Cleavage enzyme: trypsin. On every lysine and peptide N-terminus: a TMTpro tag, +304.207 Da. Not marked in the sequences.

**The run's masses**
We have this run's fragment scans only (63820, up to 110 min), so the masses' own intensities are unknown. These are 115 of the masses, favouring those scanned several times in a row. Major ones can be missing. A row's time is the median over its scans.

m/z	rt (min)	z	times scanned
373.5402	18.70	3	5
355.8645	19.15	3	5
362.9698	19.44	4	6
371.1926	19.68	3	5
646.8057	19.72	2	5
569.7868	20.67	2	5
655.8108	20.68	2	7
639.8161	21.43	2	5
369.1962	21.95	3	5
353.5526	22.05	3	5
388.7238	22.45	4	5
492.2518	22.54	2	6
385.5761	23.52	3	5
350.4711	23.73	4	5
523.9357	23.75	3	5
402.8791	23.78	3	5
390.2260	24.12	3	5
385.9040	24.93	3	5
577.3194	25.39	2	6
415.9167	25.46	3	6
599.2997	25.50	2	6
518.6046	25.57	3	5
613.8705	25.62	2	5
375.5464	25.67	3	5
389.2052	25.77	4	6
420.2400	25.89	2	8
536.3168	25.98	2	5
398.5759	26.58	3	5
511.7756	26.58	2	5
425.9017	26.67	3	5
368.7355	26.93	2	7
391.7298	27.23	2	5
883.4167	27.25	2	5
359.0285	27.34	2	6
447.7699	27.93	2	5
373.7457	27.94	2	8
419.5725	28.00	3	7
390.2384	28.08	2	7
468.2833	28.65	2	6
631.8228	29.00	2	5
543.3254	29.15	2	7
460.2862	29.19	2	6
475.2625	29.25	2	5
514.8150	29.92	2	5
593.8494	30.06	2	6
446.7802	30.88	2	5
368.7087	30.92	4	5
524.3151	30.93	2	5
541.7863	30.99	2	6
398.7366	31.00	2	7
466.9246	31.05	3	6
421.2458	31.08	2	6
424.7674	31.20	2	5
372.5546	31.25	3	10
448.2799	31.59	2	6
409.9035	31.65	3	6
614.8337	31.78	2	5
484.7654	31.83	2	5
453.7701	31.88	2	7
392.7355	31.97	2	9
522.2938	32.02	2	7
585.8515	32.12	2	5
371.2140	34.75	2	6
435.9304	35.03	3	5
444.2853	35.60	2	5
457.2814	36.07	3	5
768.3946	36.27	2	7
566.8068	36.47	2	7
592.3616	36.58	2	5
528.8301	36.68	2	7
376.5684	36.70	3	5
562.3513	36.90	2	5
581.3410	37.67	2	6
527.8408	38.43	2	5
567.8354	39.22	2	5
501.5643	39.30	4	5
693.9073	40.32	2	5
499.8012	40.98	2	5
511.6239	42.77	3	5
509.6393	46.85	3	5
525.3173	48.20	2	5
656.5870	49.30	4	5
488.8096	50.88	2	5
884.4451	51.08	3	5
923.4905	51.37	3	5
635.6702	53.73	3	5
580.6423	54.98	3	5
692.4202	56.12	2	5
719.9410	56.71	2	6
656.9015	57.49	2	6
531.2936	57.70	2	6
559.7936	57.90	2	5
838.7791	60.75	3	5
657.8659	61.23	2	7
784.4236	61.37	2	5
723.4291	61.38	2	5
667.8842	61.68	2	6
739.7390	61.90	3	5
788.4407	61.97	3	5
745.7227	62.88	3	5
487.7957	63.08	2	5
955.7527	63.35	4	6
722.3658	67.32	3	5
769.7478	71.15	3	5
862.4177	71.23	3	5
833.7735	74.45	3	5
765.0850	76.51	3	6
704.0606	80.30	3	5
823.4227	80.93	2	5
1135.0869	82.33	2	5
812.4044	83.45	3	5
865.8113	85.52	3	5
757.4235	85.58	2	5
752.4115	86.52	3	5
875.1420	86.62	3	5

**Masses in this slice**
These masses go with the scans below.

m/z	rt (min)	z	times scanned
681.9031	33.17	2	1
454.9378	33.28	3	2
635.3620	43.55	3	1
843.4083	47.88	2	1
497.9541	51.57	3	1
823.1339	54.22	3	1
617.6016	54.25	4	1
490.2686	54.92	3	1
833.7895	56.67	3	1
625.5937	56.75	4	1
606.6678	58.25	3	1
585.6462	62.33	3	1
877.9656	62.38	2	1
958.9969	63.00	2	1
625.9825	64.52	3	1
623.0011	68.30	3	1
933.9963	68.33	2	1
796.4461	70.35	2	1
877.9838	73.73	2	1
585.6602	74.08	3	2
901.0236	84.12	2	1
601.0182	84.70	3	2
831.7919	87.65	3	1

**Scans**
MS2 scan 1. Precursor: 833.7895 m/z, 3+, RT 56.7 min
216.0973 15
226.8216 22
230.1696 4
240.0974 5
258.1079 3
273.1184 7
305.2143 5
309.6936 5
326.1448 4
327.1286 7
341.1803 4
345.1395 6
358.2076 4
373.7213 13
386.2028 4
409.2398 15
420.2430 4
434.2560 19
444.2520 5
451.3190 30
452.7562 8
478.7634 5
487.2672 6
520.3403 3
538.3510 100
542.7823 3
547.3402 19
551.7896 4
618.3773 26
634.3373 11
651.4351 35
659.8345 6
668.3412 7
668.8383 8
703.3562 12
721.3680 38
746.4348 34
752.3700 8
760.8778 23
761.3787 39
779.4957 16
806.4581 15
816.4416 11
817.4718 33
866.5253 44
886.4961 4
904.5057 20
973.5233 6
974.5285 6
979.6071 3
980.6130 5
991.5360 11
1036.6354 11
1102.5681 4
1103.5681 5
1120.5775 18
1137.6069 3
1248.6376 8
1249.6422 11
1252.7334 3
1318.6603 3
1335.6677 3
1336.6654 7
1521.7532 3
Peak identities: y1 (451.3190), y2 (538.3510), y3 (651.4351), y4 (779.4957), y5 (866.5253), y6 (979.6071), y7 (1036.6354), b1 (434.2560), b2 (547.3402), b3 (618.3773), b4 (746.4348), b5 (817.4718), b6 (904.5057), b7 (991.5360), b8 (1120.5775), b9 (1248.6376), b10 (1335.6677), y2-H2O (520.3403), b6-H2O (886.4961), b7-H2O (973.5233), b8-H2O (1102.5681), internal-QS (216.0973), internal-EQ-H2O (240.0974), internal-EQ (258.1079), internal-SQG (273.1184), internal-SEQ-H2O (327.1286), internal-SEQ (345.1395), internal-SQGI (386.2028), tag ion (305.2143), b7-H2O 13C (974.5285), b9 13C (1249.6422)
Peptide: EIAQASSEQSQGISQISK
P(correct): 99%

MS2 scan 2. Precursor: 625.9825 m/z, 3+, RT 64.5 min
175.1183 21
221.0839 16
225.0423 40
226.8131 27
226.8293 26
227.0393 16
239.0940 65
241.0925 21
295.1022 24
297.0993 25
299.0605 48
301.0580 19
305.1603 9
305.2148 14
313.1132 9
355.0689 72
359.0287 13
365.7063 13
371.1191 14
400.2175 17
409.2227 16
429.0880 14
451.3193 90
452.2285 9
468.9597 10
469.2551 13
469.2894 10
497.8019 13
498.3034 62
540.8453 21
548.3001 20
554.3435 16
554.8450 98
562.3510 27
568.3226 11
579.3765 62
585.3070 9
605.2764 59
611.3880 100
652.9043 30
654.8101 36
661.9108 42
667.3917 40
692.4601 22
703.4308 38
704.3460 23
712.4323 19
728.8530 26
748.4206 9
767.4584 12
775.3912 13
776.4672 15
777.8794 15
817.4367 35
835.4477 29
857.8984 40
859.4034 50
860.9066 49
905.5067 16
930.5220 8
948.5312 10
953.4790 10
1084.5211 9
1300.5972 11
Peak identities: y1 (175.1183), y3 (469.2551), y4 (568.3226), y5 (667.3917), y8 (953.4790), y9 (1084.5211), y11 (1300.5972), y12^2 (728.8530), b8^2 (605.2764), b9^2 (654.8101), b10^2 (704.3460), b11^2 (777.8794), y2-NH3 (305.1603), y3-NH3 (452.2285), b4-NH3 (775.3912), tag ion (305.2148)
Peptide: DRSEMNGDVVFFR
P(correct): 99%

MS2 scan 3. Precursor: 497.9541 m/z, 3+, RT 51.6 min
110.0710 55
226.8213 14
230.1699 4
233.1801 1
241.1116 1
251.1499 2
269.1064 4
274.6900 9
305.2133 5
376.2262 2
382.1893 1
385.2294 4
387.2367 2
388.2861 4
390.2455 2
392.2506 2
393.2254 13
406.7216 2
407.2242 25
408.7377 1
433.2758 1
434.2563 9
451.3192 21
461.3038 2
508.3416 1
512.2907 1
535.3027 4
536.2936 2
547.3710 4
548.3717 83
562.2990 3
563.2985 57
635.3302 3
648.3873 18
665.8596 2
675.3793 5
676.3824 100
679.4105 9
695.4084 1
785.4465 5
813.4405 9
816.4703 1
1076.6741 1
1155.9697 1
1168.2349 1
Peak identities: y1 (451.3192), y2 (548.3717), y2^2 (274.6900), y3 (679.4105), y4 (816.4703), y4^2 (408.7377), b1 (434.2563), b2 (563.2985), b3 (676.3824), b4 (813.4405), b4^2 (407.2242), a2 (535.3027), a3 (648.3873), a4 (785.4465), internal-HM-CO (241.1116), internal-IH (251.1499), internal-HM (269.1064), internal-IHM (382.1893), imm. H (110.0710), tag ion (305.2133)
Peptide: EEIHMPK
P(correct): 99%

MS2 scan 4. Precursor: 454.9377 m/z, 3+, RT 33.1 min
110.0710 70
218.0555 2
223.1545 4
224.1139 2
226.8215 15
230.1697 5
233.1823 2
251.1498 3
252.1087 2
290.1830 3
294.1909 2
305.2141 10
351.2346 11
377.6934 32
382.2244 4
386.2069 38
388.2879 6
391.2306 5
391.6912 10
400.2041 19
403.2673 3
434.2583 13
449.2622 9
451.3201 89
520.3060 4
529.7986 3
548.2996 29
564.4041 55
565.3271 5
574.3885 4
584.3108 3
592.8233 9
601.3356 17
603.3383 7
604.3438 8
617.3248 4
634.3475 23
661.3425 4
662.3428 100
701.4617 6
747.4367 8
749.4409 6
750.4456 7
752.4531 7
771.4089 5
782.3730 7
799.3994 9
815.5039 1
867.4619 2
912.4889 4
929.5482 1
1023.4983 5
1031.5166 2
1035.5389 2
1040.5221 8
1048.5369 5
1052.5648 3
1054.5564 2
Peak identities: y1 (451.3201), y5 (815.5039), y6 (929.5482), b1 (434.2583), b2 (548.2996), b6 (912.4889), a2 (520.3060), precursor-NH3^3 (449.2622), imm. H (110.0710), tag ion (305.2141)
Peptide: ENGHVAK
P(correct): 70%
Next best: none of these (confidence 30%)

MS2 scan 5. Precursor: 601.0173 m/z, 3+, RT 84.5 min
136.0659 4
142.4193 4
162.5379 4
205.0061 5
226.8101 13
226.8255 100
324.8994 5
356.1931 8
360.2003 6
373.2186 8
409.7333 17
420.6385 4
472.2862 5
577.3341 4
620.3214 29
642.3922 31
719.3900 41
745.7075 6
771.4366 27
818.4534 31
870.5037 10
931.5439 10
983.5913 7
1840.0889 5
Peak identities: y3 (373.2186), y4 (472.2862), y6 (642.3922), y7 (771.4366), y8 (870.5037), y9 (983.5913), b3 (620.3214), b4 (719.3900), b5 (818.4534), b6 (931.5439), y3-NH3 (356.1931)
Peptide: DAEVVLVEGLVPTR
P(correct): 99%

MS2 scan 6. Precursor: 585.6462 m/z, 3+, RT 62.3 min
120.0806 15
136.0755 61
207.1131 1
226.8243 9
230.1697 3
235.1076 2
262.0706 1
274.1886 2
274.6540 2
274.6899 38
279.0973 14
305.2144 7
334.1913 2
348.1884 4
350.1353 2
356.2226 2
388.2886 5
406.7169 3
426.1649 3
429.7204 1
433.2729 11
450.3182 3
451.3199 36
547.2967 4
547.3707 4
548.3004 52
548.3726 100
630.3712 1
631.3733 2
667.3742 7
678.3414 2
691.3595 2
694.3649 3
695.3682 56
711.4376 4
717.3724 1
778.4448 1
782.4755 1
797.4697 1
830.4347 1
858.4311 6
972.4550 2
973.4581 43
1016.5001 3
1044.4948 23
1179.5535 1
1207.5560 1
Peak identities: y1 (451.3199), y2 (548.3726), y2^2 (274.6899), y3 (711.4376), y3^2 (356.2226), y4 (782.4755), b1 (433.2729), b2 (548.3004), b3 (695.3682), b4 (858.4311), b5 (973.4581), b6 (1044.4948), b7 (1207.5560), b3-NH3 (678.3414), a3 (667.3742), a4 (830.4347), a6 (1016.5001), internal-AY-CO (207.1131), internal-AY (235.1076), internal-YD (279.0973), internal-YDA (350.1353), internal-DFY (426.1649), imm. F (120.0806), imm. Y (136.0755), tag ion (305.2144)
Peptide: QDFYDAYPK
P(correct): 99%

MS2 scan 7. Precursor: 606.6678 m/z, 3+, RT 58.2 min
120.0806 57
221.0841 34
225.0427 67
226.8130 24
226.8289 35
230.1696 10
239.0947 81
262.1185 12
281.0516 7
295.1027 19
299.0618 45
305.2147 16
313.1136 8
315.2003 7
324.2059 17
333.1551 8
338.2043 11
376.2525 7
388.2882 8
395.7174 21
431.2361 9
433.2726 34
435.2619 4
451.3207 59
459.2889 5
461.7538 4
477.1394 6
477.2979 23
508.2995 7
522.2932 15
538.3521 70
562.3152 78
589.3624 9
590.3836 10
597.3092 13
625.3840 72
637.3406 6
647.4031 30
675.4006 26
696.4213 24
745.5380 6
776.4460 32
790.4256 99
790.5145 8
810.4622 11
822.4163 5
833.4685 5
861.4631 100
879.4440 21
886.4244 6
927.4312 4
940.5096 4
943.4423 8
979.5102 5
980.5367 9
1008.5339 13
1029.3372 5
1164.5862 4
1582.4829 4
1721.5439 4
Peak identities: y1 (451.3207), y2 (538.3521), y3 (625.3840), y4 (696.4213), y5 (810.4622), b1 (433.2726), b2 (562.3152), b3 (675.4006), b4 (790.4256), b5 (861.4631), b6 (1008.5339), y6-NH3 (940.5096), a3 (647.4031), a5 (833.4685), a6 (980.5367), internal-FN (262.1185), internal-AFN (333.1551), imm. F (120.0806), tag ion (305.2147)
Peptide: QEIDAFNASSK
P(correct): 99%
Likely also present: ATLGEVGNAEHM[+15.9949]LR/3 at m/z 606.65, with b2 (477.2979), b3 (590.3836), b5 (776.4460), y7 (886.4244), y8 (943.4423)

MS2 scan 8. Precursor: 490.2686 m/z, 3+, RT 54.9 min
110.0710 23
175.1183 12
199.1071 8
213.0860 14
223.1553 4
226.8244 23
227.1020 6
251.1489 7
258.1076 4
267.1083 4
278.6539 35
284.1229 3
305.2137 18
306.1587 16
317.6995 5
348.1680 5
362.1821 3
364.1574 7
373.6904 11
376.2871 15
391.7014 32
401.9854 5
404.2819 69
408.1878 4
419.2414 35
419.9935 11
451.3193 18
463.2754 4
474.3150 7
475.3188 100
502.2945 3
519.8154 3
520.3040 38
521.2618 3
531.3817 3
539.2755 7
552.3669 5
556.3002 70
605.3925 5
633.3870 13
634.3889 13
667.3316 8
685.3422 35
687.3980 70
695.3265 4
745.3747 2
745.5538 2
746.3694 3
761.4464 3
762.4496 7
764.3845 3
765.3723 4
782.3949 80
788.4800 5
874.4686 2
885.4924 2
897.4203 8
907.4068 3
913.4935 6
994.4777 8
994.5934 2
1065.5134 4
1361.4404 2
Peak identities: y1 (175.1183), y2 (306.1587), y3 (419.2414), y4 (556.3002), y4^2 (278.6539), y5 (685.3422), y6 (782.3949), y6^2 (391.7014), y7 (897.4203), y8 (994.4777), y9 (1065.5134), b1 (404.2819), b2 (475.3188), b4 (687.3980), b6 (913.4935), y4-NH3 (539.2755), y5-H2O (667.3316), y6-H2O (764.3845), y6-NH3 (765.3723), a1 (376.2871), a6 (885.4924), internal-PE-CO (199.1071), internal-PD (213.0860), internal-HL-CO (223.1553), internal-PE (227.1020), internal-HL (251.1489), internal-EH (267.1083), internal-APD (284.1229), internal-PEH (364.1574), imm. H (110.0710), tag ion (305.2137)
Peptide: VAPDPEHLMR
P(correct): 99%

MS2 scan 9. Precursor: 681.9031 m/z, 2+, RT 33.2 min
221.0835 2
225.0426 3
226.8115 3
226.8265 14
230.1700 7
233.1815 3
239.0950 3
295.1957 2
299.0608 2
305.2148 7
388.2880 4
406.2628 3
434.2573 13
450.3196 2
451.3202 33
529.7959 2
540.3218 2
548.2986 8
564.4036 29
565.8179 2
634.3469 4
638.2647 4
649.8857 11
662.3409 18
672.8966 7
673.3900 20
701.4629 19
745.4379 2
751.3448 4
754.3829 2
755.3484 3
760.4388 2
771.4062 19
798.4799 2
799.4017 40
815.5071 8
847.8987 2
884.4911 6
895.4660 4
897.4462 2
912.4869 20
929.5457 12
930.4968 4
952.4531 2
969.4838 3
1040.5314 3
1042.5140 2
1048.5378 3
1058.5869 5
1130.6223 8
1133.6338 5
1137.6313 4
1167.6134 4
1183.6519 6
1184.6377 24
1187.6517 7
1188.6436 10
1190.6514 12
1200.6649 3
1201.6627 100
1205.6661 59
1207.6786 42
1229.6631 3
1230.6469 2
Peak identities: y1 (451.3202), y5 (815.5071), y6 (929.5457), b1 (434.2573), b2 (548.2986), b6 (912.4869), y5-NH3 (798.4799), b6-NH3 (895.4660), a1 (406.2628), a6 (884.4911), precursor-H2O^2 (672.8966), precursor-NH3^2 (673.3900), tag ion (305.2148)
Peptide: ENGHVAK
P(correct): 70%
Next best: none of these (confidence 30%)

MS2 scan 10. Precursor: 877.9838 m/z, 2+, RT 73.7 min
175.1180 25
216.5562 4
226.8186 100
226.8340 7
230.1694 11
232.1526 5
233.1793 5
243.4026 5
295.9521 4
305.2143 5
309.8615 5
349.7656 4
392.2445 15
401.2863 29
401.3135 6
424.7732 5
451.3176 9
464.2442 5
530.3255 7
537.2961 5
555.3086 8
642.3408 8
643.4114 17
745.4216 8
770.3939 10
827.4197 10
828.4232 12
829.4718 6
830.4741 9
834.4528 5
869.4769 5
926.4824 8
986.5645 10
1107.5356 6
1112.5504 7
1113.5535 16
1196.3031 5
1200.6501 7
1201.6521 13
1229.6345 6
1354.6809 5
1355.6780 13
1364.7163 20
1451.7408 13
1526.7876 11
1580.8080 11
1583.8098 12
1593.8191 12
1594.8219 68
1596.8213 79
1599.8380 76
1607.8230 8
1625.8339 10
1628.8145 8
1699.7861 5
Peak identities: y1 (175.1180), y3 (401.2863), y4 (530.3255), y5 (643.4114), y7 (829.4718), y11 (1200.6501), b1 (392.2445), b2 (555.3086), b3 (642.3408), b4 (770.3939), b5 (827.4197), b6 (926.4824), b8 (1112.5504), b10 (1354.6809), b2-H2O (537.2961), precursor-NH3^2 (869.4769), tag ion (305.2143)
Peptide: SYSQGVGELEILR
P(correct): 99%

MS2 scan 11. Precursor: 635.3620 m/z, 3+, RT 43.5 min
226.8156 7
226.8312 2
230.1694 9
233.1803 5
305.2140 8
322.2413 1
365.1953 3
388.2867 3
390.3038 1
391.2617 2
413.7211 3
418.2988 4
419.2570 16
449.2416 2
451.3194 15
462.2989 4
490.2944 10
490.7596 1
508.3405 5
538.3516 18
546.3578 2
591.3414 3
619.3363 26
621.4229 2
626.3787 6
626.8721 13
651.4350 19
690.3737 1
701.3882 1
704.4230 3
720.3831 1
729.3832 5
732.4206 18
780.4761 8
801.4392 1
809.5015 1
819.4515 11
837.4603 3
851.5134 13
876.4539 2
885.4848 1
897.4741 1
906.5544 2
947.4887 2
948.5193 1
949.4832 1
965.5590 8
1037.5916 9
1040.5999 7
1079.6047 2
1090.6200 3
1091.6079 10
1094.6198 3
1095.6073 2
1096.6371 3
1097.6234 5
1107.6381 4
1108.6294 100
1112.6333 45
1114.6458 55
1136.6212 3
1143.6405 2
Peak identities: y1 (451.3194), y2 (508.3405), y3 (621.4229), y5 (809.5015), y6 (906.5544), b4 (729.3832), b4^2 (365.1953), b5^2 (413.7211), b6 (897.4741), b6^2 (449.2416), b7-H2O^2 (490.7596), a4 (701.3882), tag ion (305.2140)
Peptide: THGQ[+0.9840]PATPSTIGK
P(correct): 85%
Next best: none of these (confidence 15%)

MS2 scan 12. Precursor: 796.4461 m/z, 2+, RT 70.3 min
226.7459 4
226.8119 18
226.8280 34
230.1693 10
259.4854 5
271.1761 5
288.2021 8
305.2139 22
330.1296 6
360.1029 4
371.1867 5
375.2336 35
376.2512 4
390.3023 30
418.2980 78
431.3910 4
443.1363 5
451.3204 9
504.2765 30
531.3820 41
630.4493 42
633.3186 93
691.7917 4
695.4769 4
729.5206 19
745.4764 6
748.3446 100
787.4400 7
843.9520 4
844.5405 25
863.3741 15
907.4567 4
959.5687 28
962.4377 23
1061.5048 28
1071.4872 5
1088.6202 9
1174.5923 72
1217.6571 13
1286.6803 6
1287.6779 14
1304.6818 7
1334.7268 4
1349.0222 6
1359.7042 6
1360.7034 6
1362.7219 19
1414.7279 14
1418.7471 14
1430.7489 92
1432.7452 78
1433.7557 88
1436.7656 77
Peak identities: y2 (288.2021), y3 (375.2336), y4 (504.2765), y5 (633.3186), y6 (748.3446), y7 (863.3741), y8 (962.4377), y9 (1061.5048), y10 (1174.5923), b1 (418.2980), b2 (531.3820), b3 (630.4493), b4 (729.5206), b5 (844.5405), b6 (959.5687), b7 (1088.6202), b8 (1217.6571), b9 (1304.6818), y2-NH3 (271.1761), b9-H2O (1286.6803), a1 (390.3023), precursor-H2O^2 (787.4400), internal-VDD (330.1296), internal-DDE (360.1029), tag ion (305.2139)
Peptide: ILVVDDEESIR
P(correct): 99%

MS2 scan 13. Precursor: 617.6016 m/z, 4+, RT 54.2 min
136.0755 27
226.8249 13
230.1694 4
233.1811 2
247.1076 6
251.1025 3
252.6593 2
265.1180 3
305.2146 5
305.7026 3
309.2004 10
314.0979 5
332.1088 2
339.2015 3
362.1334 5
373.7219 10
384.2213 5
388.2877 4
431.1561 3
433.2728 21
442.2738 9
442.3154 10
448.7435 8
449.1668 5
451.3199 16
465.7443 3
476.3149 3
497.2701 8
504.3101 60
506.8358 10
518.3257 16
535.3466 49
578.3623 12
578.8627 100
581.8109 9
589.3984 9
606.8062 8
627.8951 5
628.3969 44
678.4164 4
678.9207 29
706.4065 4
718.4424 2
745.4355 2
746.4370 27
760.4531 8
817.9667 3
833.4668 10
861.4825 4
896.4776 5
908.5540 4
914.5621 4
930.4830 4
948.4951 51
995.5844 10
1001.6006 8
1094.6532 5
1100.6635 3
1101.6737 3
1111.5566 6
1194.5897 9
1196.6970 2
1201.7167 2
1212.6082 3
Peak identities: y1 (451.3199), y2^2 (442.3154), y3^2 (506.8358), y4^2 (535.3466), y5^2 (578.8627), y6^2 (628.3969), y7^2 (678.9207), y8^2 (760.4531), y9^2 (817.9667), y10^2 (861.4825), b1 (433.2728), b2 (504.3101), b4 (746.4370), b5 (833.4668), b6 (948.4951), b7 (1111.5566), b8 (1212.6082), b6-H2O (930.4830), b8-H2O (1194.5897), a2 (476.3149), a3 (589.3984), a4 (718.4424), internal-YT-H2O (247.1076), internal-YT (265.1180), internal-ESD-H2O (314.0979), internal-ESD (332.1088), internal-SGEK (706.4065), imm. Y (136.0755), tag ion (305.2146)
Peptide: QALESDYTVSGEKK
P(correct): 99%

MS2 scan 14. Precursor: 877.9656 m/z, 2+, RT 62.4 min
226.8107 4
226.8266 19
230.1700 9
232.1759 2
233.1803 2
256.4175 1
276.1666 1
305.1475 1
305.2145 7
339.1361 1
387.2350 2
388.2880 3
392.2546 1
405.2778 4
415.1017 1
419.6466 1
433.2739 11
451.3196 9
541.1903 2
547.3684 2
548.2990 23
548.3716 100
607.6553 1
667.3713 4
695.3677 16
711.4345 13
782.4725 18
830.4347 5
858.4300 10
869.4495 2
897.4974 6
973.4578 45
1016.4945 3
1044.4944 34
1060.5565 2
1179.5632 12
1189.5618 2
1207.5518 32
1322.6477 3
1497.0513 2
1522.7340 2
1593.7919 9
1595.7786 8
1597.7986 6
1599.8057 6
The same neutral mass as scan 6, at another charge and at about the same time. Recurring here: that scan's b4, b5, b6, b7, y1, y2, y3 and y4.
Peak identities: y1 (451.3196), y2 (548.3716), y3 (711.4345), y4 (782.4725), y5 (897.4974), y6 (1060.5565), y8 (1322.6477), b1 (433.2739), b2 (548.2990), b3 (695.3677), b4 (858.4300), b5 (973.4578), b6 (1044.4944), b7 (1207.5518), a1 (405.2778), a3 (667.3713), a4 (830.4347), a6 (1016.4945), a7 (1179.5632), precursor-NH3^2 (869.4495), internal-DFYD (541.1903), tag ion (305.2145)
Peptide: QDFYDAYPK
P(correct): 99%

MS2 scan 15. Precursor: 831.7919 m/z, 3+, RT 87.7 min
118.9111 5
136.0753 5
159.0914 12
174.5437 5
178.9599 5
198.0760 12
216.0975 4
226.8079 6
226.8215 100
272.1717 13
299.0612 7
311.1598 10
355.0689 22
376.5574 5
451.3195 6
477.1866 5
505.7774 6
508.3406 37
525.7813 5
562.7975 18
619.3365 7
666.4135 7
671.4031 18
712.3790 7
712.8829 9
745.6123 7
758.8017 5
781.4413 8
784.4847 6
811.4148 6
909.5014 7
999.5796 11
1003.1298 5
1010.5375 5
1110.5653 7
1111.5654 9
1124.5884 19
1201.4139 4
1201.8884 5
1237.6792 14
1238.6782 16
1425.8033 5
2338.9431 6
Peak identities: y1 (451.3195), y2 (508.3406), y3 (671.4031), y4 (784.4847), y7 (999.5796), b3 (666.4135), b4 (781.4413), b5 (909.5014), b6 (1010.5375), b8 (1124.5884), b9 (1237.6792), y9-H2O (1238.6782), internal-TGG (216.0975), imm. Y (136.0753), imm. W (159.0914)
Peptide: TFLDQTGGLWASGALYGK
P(correct): 99%

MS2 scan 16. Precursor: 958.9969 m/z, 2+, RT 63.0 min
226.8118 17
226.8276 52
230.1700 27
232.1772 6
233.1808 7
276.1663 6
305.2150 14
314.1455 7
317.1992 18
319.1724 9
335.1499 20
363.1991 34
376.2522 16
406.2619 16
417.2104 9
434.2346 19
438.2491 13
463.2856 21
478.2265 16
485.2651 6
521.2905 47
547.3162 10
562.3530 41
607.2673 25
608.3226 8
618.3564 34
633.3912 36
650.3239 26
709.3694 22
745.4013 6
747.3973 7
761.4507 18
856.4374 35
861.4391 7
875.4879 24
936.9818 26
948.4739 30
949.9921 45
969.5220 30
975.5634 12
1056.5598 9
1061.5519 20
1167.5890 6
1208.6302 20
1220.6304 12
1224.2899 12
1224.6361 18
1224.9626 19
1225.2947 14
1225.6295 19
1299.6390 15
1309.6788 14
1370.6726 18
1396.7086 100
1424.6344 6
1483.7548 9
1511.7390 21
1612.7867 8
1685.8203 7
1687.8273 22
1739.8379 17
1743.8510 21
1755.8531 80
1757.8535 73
Peak identities: y4 (434.2346), y5 (547.3162), y6 (618.3564), y7 (747.3973), y8 (861.4391), y9 (948.4739), y10 (1061.5519), y11 (1208.6302), y12 (1309.6788), y13 (1396.7086), y14 (1511.7390), b1 (406.2619), b2 (521.2905), b3 (608.3226), b4 (709.3694), b5 (856.4374), b6 (969.5220), b7 (1056.5598), b9 (1299.6390), b10 (1370.6726), b11 (1483.7548), y4-NH3 (417.2104), precursor-H2O^2 (949.9921), tag ion (305.2150)
Peptide: TDSTFLSNEAITASR
P(correct): 98%

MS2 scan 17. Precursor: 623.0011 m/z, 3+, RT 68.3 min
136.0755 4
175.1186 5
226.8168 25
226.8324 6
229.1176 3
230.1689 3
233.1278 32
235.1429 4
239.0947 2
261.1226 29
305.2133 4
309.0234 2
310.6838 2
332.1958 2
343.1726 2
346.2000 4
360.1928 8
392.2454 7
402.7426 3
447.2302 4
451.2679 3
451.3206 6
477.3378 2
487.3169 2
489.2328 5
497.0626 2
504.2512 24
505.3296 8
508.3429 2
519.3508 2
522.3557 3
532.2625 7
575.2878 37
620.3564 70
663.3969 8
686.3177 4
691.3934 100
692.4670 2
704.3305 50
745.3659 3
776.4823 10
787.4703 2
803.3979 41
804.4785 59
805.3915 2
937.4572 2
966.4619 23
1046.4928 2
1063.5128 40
Peak identities: y1 (175.1186), y4 (447.2302), y5 (504.2512), y6 (575.2878), y7 (704.3305), y8 (803.3979), y9 (966.4619), y10 (1063.5128), y10^2 (532.2625), b1 (392.2454), b2 (505.3296), b3 (620.3564), b4 (691.3934), b5 (804.4785), y3-NH3 (343.1726), y7-H2O (686.3177), y10-NH3 (1046.4928), b2-H2O (487.3169), a2 (477.3378), a4 (663.3969), a5 (776.4823), internal-ID (229.1176), internal-PY-CO (233.1278), internal-PY (261.1226), internal-PYV (360.1928), internal-PYVE (489.2328), imm. Y (136.0755), tag ion (305.2133)
Peptide: SIDALPYVEAGSNAR
P(correct): 99%

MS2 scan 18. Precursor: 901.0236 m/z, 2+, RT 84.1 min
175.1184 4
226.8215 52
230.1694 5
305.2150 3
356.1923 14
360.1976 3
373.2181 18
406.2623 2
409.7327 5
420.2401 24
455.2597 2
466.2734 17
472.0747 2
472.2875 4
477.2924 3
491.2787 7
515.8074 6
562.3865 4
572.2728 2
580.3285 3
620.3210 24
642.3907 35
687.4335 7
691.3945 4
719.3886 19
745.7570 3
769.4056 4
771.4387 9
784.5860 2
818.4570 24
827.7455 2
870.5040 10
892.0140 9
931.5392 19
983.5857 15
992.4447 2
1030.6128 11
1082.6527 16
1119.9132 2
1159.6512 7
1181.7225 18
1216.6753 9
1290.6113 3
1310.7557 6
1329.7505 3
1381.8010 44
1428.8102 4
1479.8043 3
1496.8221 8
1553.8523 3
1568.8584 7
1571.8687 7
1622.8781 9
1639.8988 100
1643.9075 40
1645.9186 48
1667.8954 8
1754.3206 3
The same neutral mass as scan 5, at another charge and at about the same time. Shared peaks include scan 5's b5, b6, y3, y4, y6, y7, y8 and y9.
Peak identities: y1 (175.1184), y3 (373.2181), y4 (472.2875), y6 (642.3907), y7 (771.4387), y8 (870.5040), y9 (983.5857), y10 (1082.6527), y11 (1181.7225), y12 (1310.7557), y13 (1381.8010), b1 (420.2401), b2 (491.2787), b3 (620.3210), b4 (719.3886), b5 (818.4570), b6 (931.5392), b7 (1030.6128), b8 (1159.6512), b9 (1216.6753), b10 (1329.7505), b11 (1428.8102), y3-NH3 (356.1923), y4-NH3 (455.2597), a4 (691.3945), precursor-H2O^2 (892.0140), tag ion (305.2150)
Peptide: DAEVVLVEGLVPTR
P(correct): 99%

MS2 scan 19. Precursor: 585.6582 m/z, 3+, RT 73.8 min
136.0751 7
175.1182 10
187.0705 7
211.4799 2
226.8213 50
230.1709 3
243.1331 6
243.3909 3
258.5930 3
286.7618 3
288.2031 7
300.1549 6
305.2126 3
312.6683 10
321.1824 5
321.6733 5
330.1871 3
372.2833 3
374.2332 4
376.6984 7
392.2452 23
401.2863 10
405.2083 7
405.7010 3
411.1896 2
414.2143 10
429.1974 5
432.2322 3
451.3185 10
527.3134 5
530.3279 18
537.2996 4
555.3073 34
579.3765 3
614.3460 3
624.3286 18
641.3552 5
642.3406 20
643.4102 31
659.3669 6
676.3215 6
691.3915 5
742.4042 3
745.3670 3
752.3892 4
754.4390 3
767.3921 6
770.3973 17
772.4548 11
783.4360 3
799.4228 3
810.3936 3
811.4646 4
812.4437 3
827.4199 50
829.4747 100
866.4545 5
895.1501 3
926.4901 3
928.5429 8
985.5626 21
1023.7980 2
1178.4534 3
Same neutral mass as scan 10, in a different charge state and at about the same time. Shared peaks include that scan's b4, b5, b6, y1, y3, y4, y5 and y7.
Peak identities: y1 (175.1182), y2 (288.2031), y3 (401.2863), y4 (530.3279), y5 (643.4102), y6 (772.4548), y7 (829.4747), y8 (928.5429), y9 (985.5626), b1 (392.2452), b2 (555.3073), b3 (642.3406), b4 (770.3973), b5 (827.4199), b6 (926.4901), y6-H2O (754.4390), y7-H2O (811.4646), y7-NH3 (812.4437), b2-H2O (537.2996), b3-H2O (624.3286), b4-H2O (752.3892), b5-NH3 (810.3936), a2 (527.3134), a3 (614.3460), a4 (742.4042), a5 (799.4228), internal-GE (187.0705), internal-EL (243.1331), internal-GEL (300.1549), internal-GELE (429.1974), imm. Y (136.0751), tag ion (305.2126)
Peptide: SYSQGVGELEILR
P(correct): 99%

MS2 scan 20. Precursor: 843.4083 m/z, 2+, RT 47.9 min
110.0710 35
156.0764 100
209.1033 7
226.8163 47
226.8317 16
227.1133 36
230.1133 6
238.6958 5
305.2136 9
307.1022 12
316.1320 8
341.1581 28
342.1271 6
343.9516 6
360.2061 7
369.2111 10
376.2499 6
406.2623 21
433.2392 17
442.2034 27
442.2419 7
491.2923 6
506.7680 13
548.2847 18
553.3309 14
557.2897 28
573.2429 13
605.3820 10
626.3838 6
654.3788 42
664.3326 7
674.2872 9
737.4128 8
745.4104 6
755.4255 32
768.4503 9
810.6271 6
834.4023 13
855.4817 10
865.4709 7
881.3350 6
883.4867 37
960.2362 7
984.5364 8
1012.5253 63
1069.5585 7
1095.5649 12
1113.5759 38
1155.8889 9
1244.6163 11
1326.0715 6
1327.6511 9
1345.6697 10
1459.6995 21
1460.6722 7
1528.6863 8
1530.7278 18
Peak identities: y1 (156.0764), y2 (227.1133), y3 (341.1581), y4 (442.2034), y5 (573.2429), y6 (674.2872), b1 (406.2623), b2 (553.3309), b3 (654.3788), b4 (755.4255), b5 (883.4867), b6 (1012.5253), b7 (1113.5759), b8 (1244.6163), b9 (1345.6697), b10 (1459.6995), b11 (1530.7278), y2-H2O (209.1033), b4-H2O (737.4128), b5-H2O (865.4709), b7-H2O (1095.5649), b9-H2O (1327.6511), a3 (626.3838), a6 (984.5364), precursor-H2O^2 (834.4023), internal-TQ (230.1133), imm. H (110.0710), tag ion (305.2136)
Peptide: TFTTQETMTNAH
P(correct): 99%

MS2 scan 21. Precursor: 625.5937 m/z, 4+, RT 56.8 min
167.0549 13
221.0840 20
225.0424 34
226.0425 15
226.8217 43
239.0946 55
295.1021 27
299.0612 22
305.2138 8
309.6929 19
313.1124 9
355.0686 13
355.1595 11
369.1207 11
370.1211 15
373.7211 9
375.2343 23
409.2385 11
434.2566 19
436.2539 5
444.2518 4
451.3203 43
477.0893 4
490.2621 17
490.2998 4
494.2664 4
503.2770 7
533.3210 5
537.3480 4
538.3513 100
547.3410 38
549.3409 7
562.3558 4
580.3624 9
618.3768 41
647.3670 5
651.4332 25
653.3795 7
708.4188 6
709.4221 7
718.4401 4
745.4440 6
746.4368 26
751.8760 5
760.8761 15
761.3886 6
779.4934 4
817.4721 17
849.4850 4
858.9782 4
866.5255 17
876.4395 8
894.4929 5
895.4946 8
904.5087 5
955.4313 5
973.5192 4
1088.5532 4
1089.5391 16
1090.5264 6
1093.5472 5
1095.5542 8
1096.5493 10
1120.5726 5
The same neutral mass as scan 1, in a different charge state and at about the same time. The peaks in common include scan 1's b5, b6, b8, y1, y2, y3, y4 and y5.
Peak identities: y1 (451.3203), y2 (538.3513), y3 (651.4332), y4 (779.4934), y5 (866.5255), b1 (434.2566), b2 (547.3410), b3 (618.3768), b4 (746.4368), b5 (817.4721), b6 (904.5087), b8 (1120.5726), b7-H2O (973.5192), a4 (718.4401), tag ion (305.2138)
Peptide: EIAQASSEQSQGISQISK
P(correct): 99%

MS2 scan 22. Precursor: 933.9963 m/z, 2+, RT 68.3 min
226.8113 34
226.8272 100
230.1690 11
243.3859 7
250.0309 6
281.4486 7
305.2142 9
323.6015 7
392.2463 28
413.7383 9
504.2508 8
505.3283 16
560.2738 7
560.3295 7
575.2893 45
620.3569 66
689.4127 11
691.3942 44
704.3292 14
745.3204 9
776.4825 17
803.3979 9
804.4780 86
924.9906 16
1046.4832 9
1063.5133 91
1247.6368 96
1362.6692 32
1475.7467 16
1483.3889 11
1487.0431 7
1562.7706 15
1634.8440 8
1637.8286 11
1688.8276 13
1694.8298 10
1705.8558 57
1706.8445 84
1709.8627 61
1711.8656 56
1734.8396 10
The same neutral mass as scan 17, in a different charge state and at about the same time. The peaks in common include that scan's b3, b4, b5, y5, y6, y7, y8 and y10.
Peak identities: y5 (504.2508), y6 (575.2893), y7 (704.3292), y8 (803.3979), y10 (1063.5133), y12 (1247.6368), y13 (1362.6692), y14 (1475.7467), b1 (392.2463), b2 (505.3283), b3 (620.3569), b4 (691.3942), b5 (804.4780), y10-NH3 (1046.4832), a5 (776.4825), precursor-H2O^2 (924.9906), internal-PYVEA (560.2738), tag ion (305.2142)
Peptide: SIDALPYVEAGSNAR
P(correct): 99%

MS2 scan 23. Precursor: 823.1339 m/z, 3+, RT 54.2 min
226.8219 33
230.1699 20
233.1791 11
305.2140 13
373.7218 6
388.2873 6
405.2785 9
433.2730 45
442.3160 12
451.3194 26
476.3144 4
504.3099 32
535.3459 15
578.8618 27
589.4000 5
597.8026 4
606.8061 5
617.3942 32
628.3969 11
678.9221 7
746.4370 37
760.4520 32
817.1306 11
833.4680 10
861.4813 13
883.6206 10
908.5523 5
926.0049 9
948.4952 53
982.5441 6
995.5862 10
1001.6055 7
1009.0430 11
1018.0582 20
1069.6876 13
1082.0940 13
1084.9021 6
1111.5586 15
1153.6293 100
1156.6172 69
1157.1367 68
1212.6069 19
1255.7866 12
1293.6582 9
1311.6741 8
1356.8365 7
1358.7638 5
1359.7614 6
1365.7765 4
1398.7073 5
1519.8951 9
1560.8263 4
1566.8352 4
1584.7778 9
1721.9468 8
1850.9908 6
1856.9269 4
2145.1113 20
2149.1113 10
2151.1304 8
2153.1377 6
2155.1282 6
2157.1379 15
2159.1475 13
Same neutral mass as scan 13, at another charge and at about the same time. Recurring here: scan 13's y1, y2^2, y4^2, y5^2, y6^2, y7^2, y8^2 and y10^2.
Peak identities: y1 (451.3194), y2 (883.6206), y2^2 (442.3160), y4 (1069.6876), y4^2 (535.3459), y5^2 (578.8618), y6 (1255.7866), y6^2 (628.3969), y7 (1356.8365), y7^2 (678.9221), y8 (1519.8951), y8^2 (760.4520), y10 (1721.9468), y10^2 (861.4813), y11 (1850.9908), y11^2 (926.0049), y12^2 (982.5441), y13^2 (1018.0582), b1 (433.2730), b2 (504.3099), b3 (617.3942), b4 (746.4370), b5 (833.4680), b6 (948.4952), b7 (1111.5586), b8 (1212.6069), b9 (1311.6741), b10 (1398.7073), b12 (1584.7778), b13^2 (1009.0430), b9-H2O (1293.6582), a1 (405.2785), a2 (476.3144), a3 (589.4000), precursor-H2O^3 (817.1306), tag ion (305.2140)
Peptide: QALESDYTVSGEKK
P(correct): 99%

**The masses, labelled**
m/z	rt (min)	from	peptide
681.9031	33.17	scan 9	ENGHVAK (uncertain)
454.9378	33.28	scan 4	ENGHVAK (uncertain)
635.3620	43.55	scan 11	THGQ[+0.9840]PATPSTIGK
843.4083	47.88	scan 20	TFTTQETMTNAH
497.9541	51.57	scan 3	EEIHMPK
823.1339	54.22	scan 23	QALESDYTVSGEKK
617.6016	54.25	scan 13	QALESDYTVSGEKK
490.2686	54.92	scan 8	VAPDPEHLMR
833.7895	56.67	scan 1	EIAQASSEQSQGISQISK
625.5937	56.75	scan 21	EIAQASSEQSQGISQISK
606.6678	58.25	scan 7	QEIDAFNASSK
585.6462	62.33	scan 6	QDFYDAYPK
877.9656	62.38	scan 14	QDFYDAYPK
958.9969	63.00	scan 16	TDSTFLSNEAITASR
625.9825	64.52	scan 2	DRSEMNGDVVFFR
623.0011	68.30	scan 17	SIDALPYVEAGSNAR
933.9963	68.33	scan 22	SIDALPYVEAGSNAR
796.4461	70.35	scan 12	ILVVDDEESIR
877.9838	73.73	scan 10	SYSQGVGELEILR
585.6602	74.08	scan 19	SYSQGVGELEILR
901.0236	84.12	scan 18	DAEVVLVEGLVPTR
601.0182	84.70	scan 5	DAEVVLVEGLVPTR
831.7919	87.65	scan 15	TFLDQTGGLWASGALYGK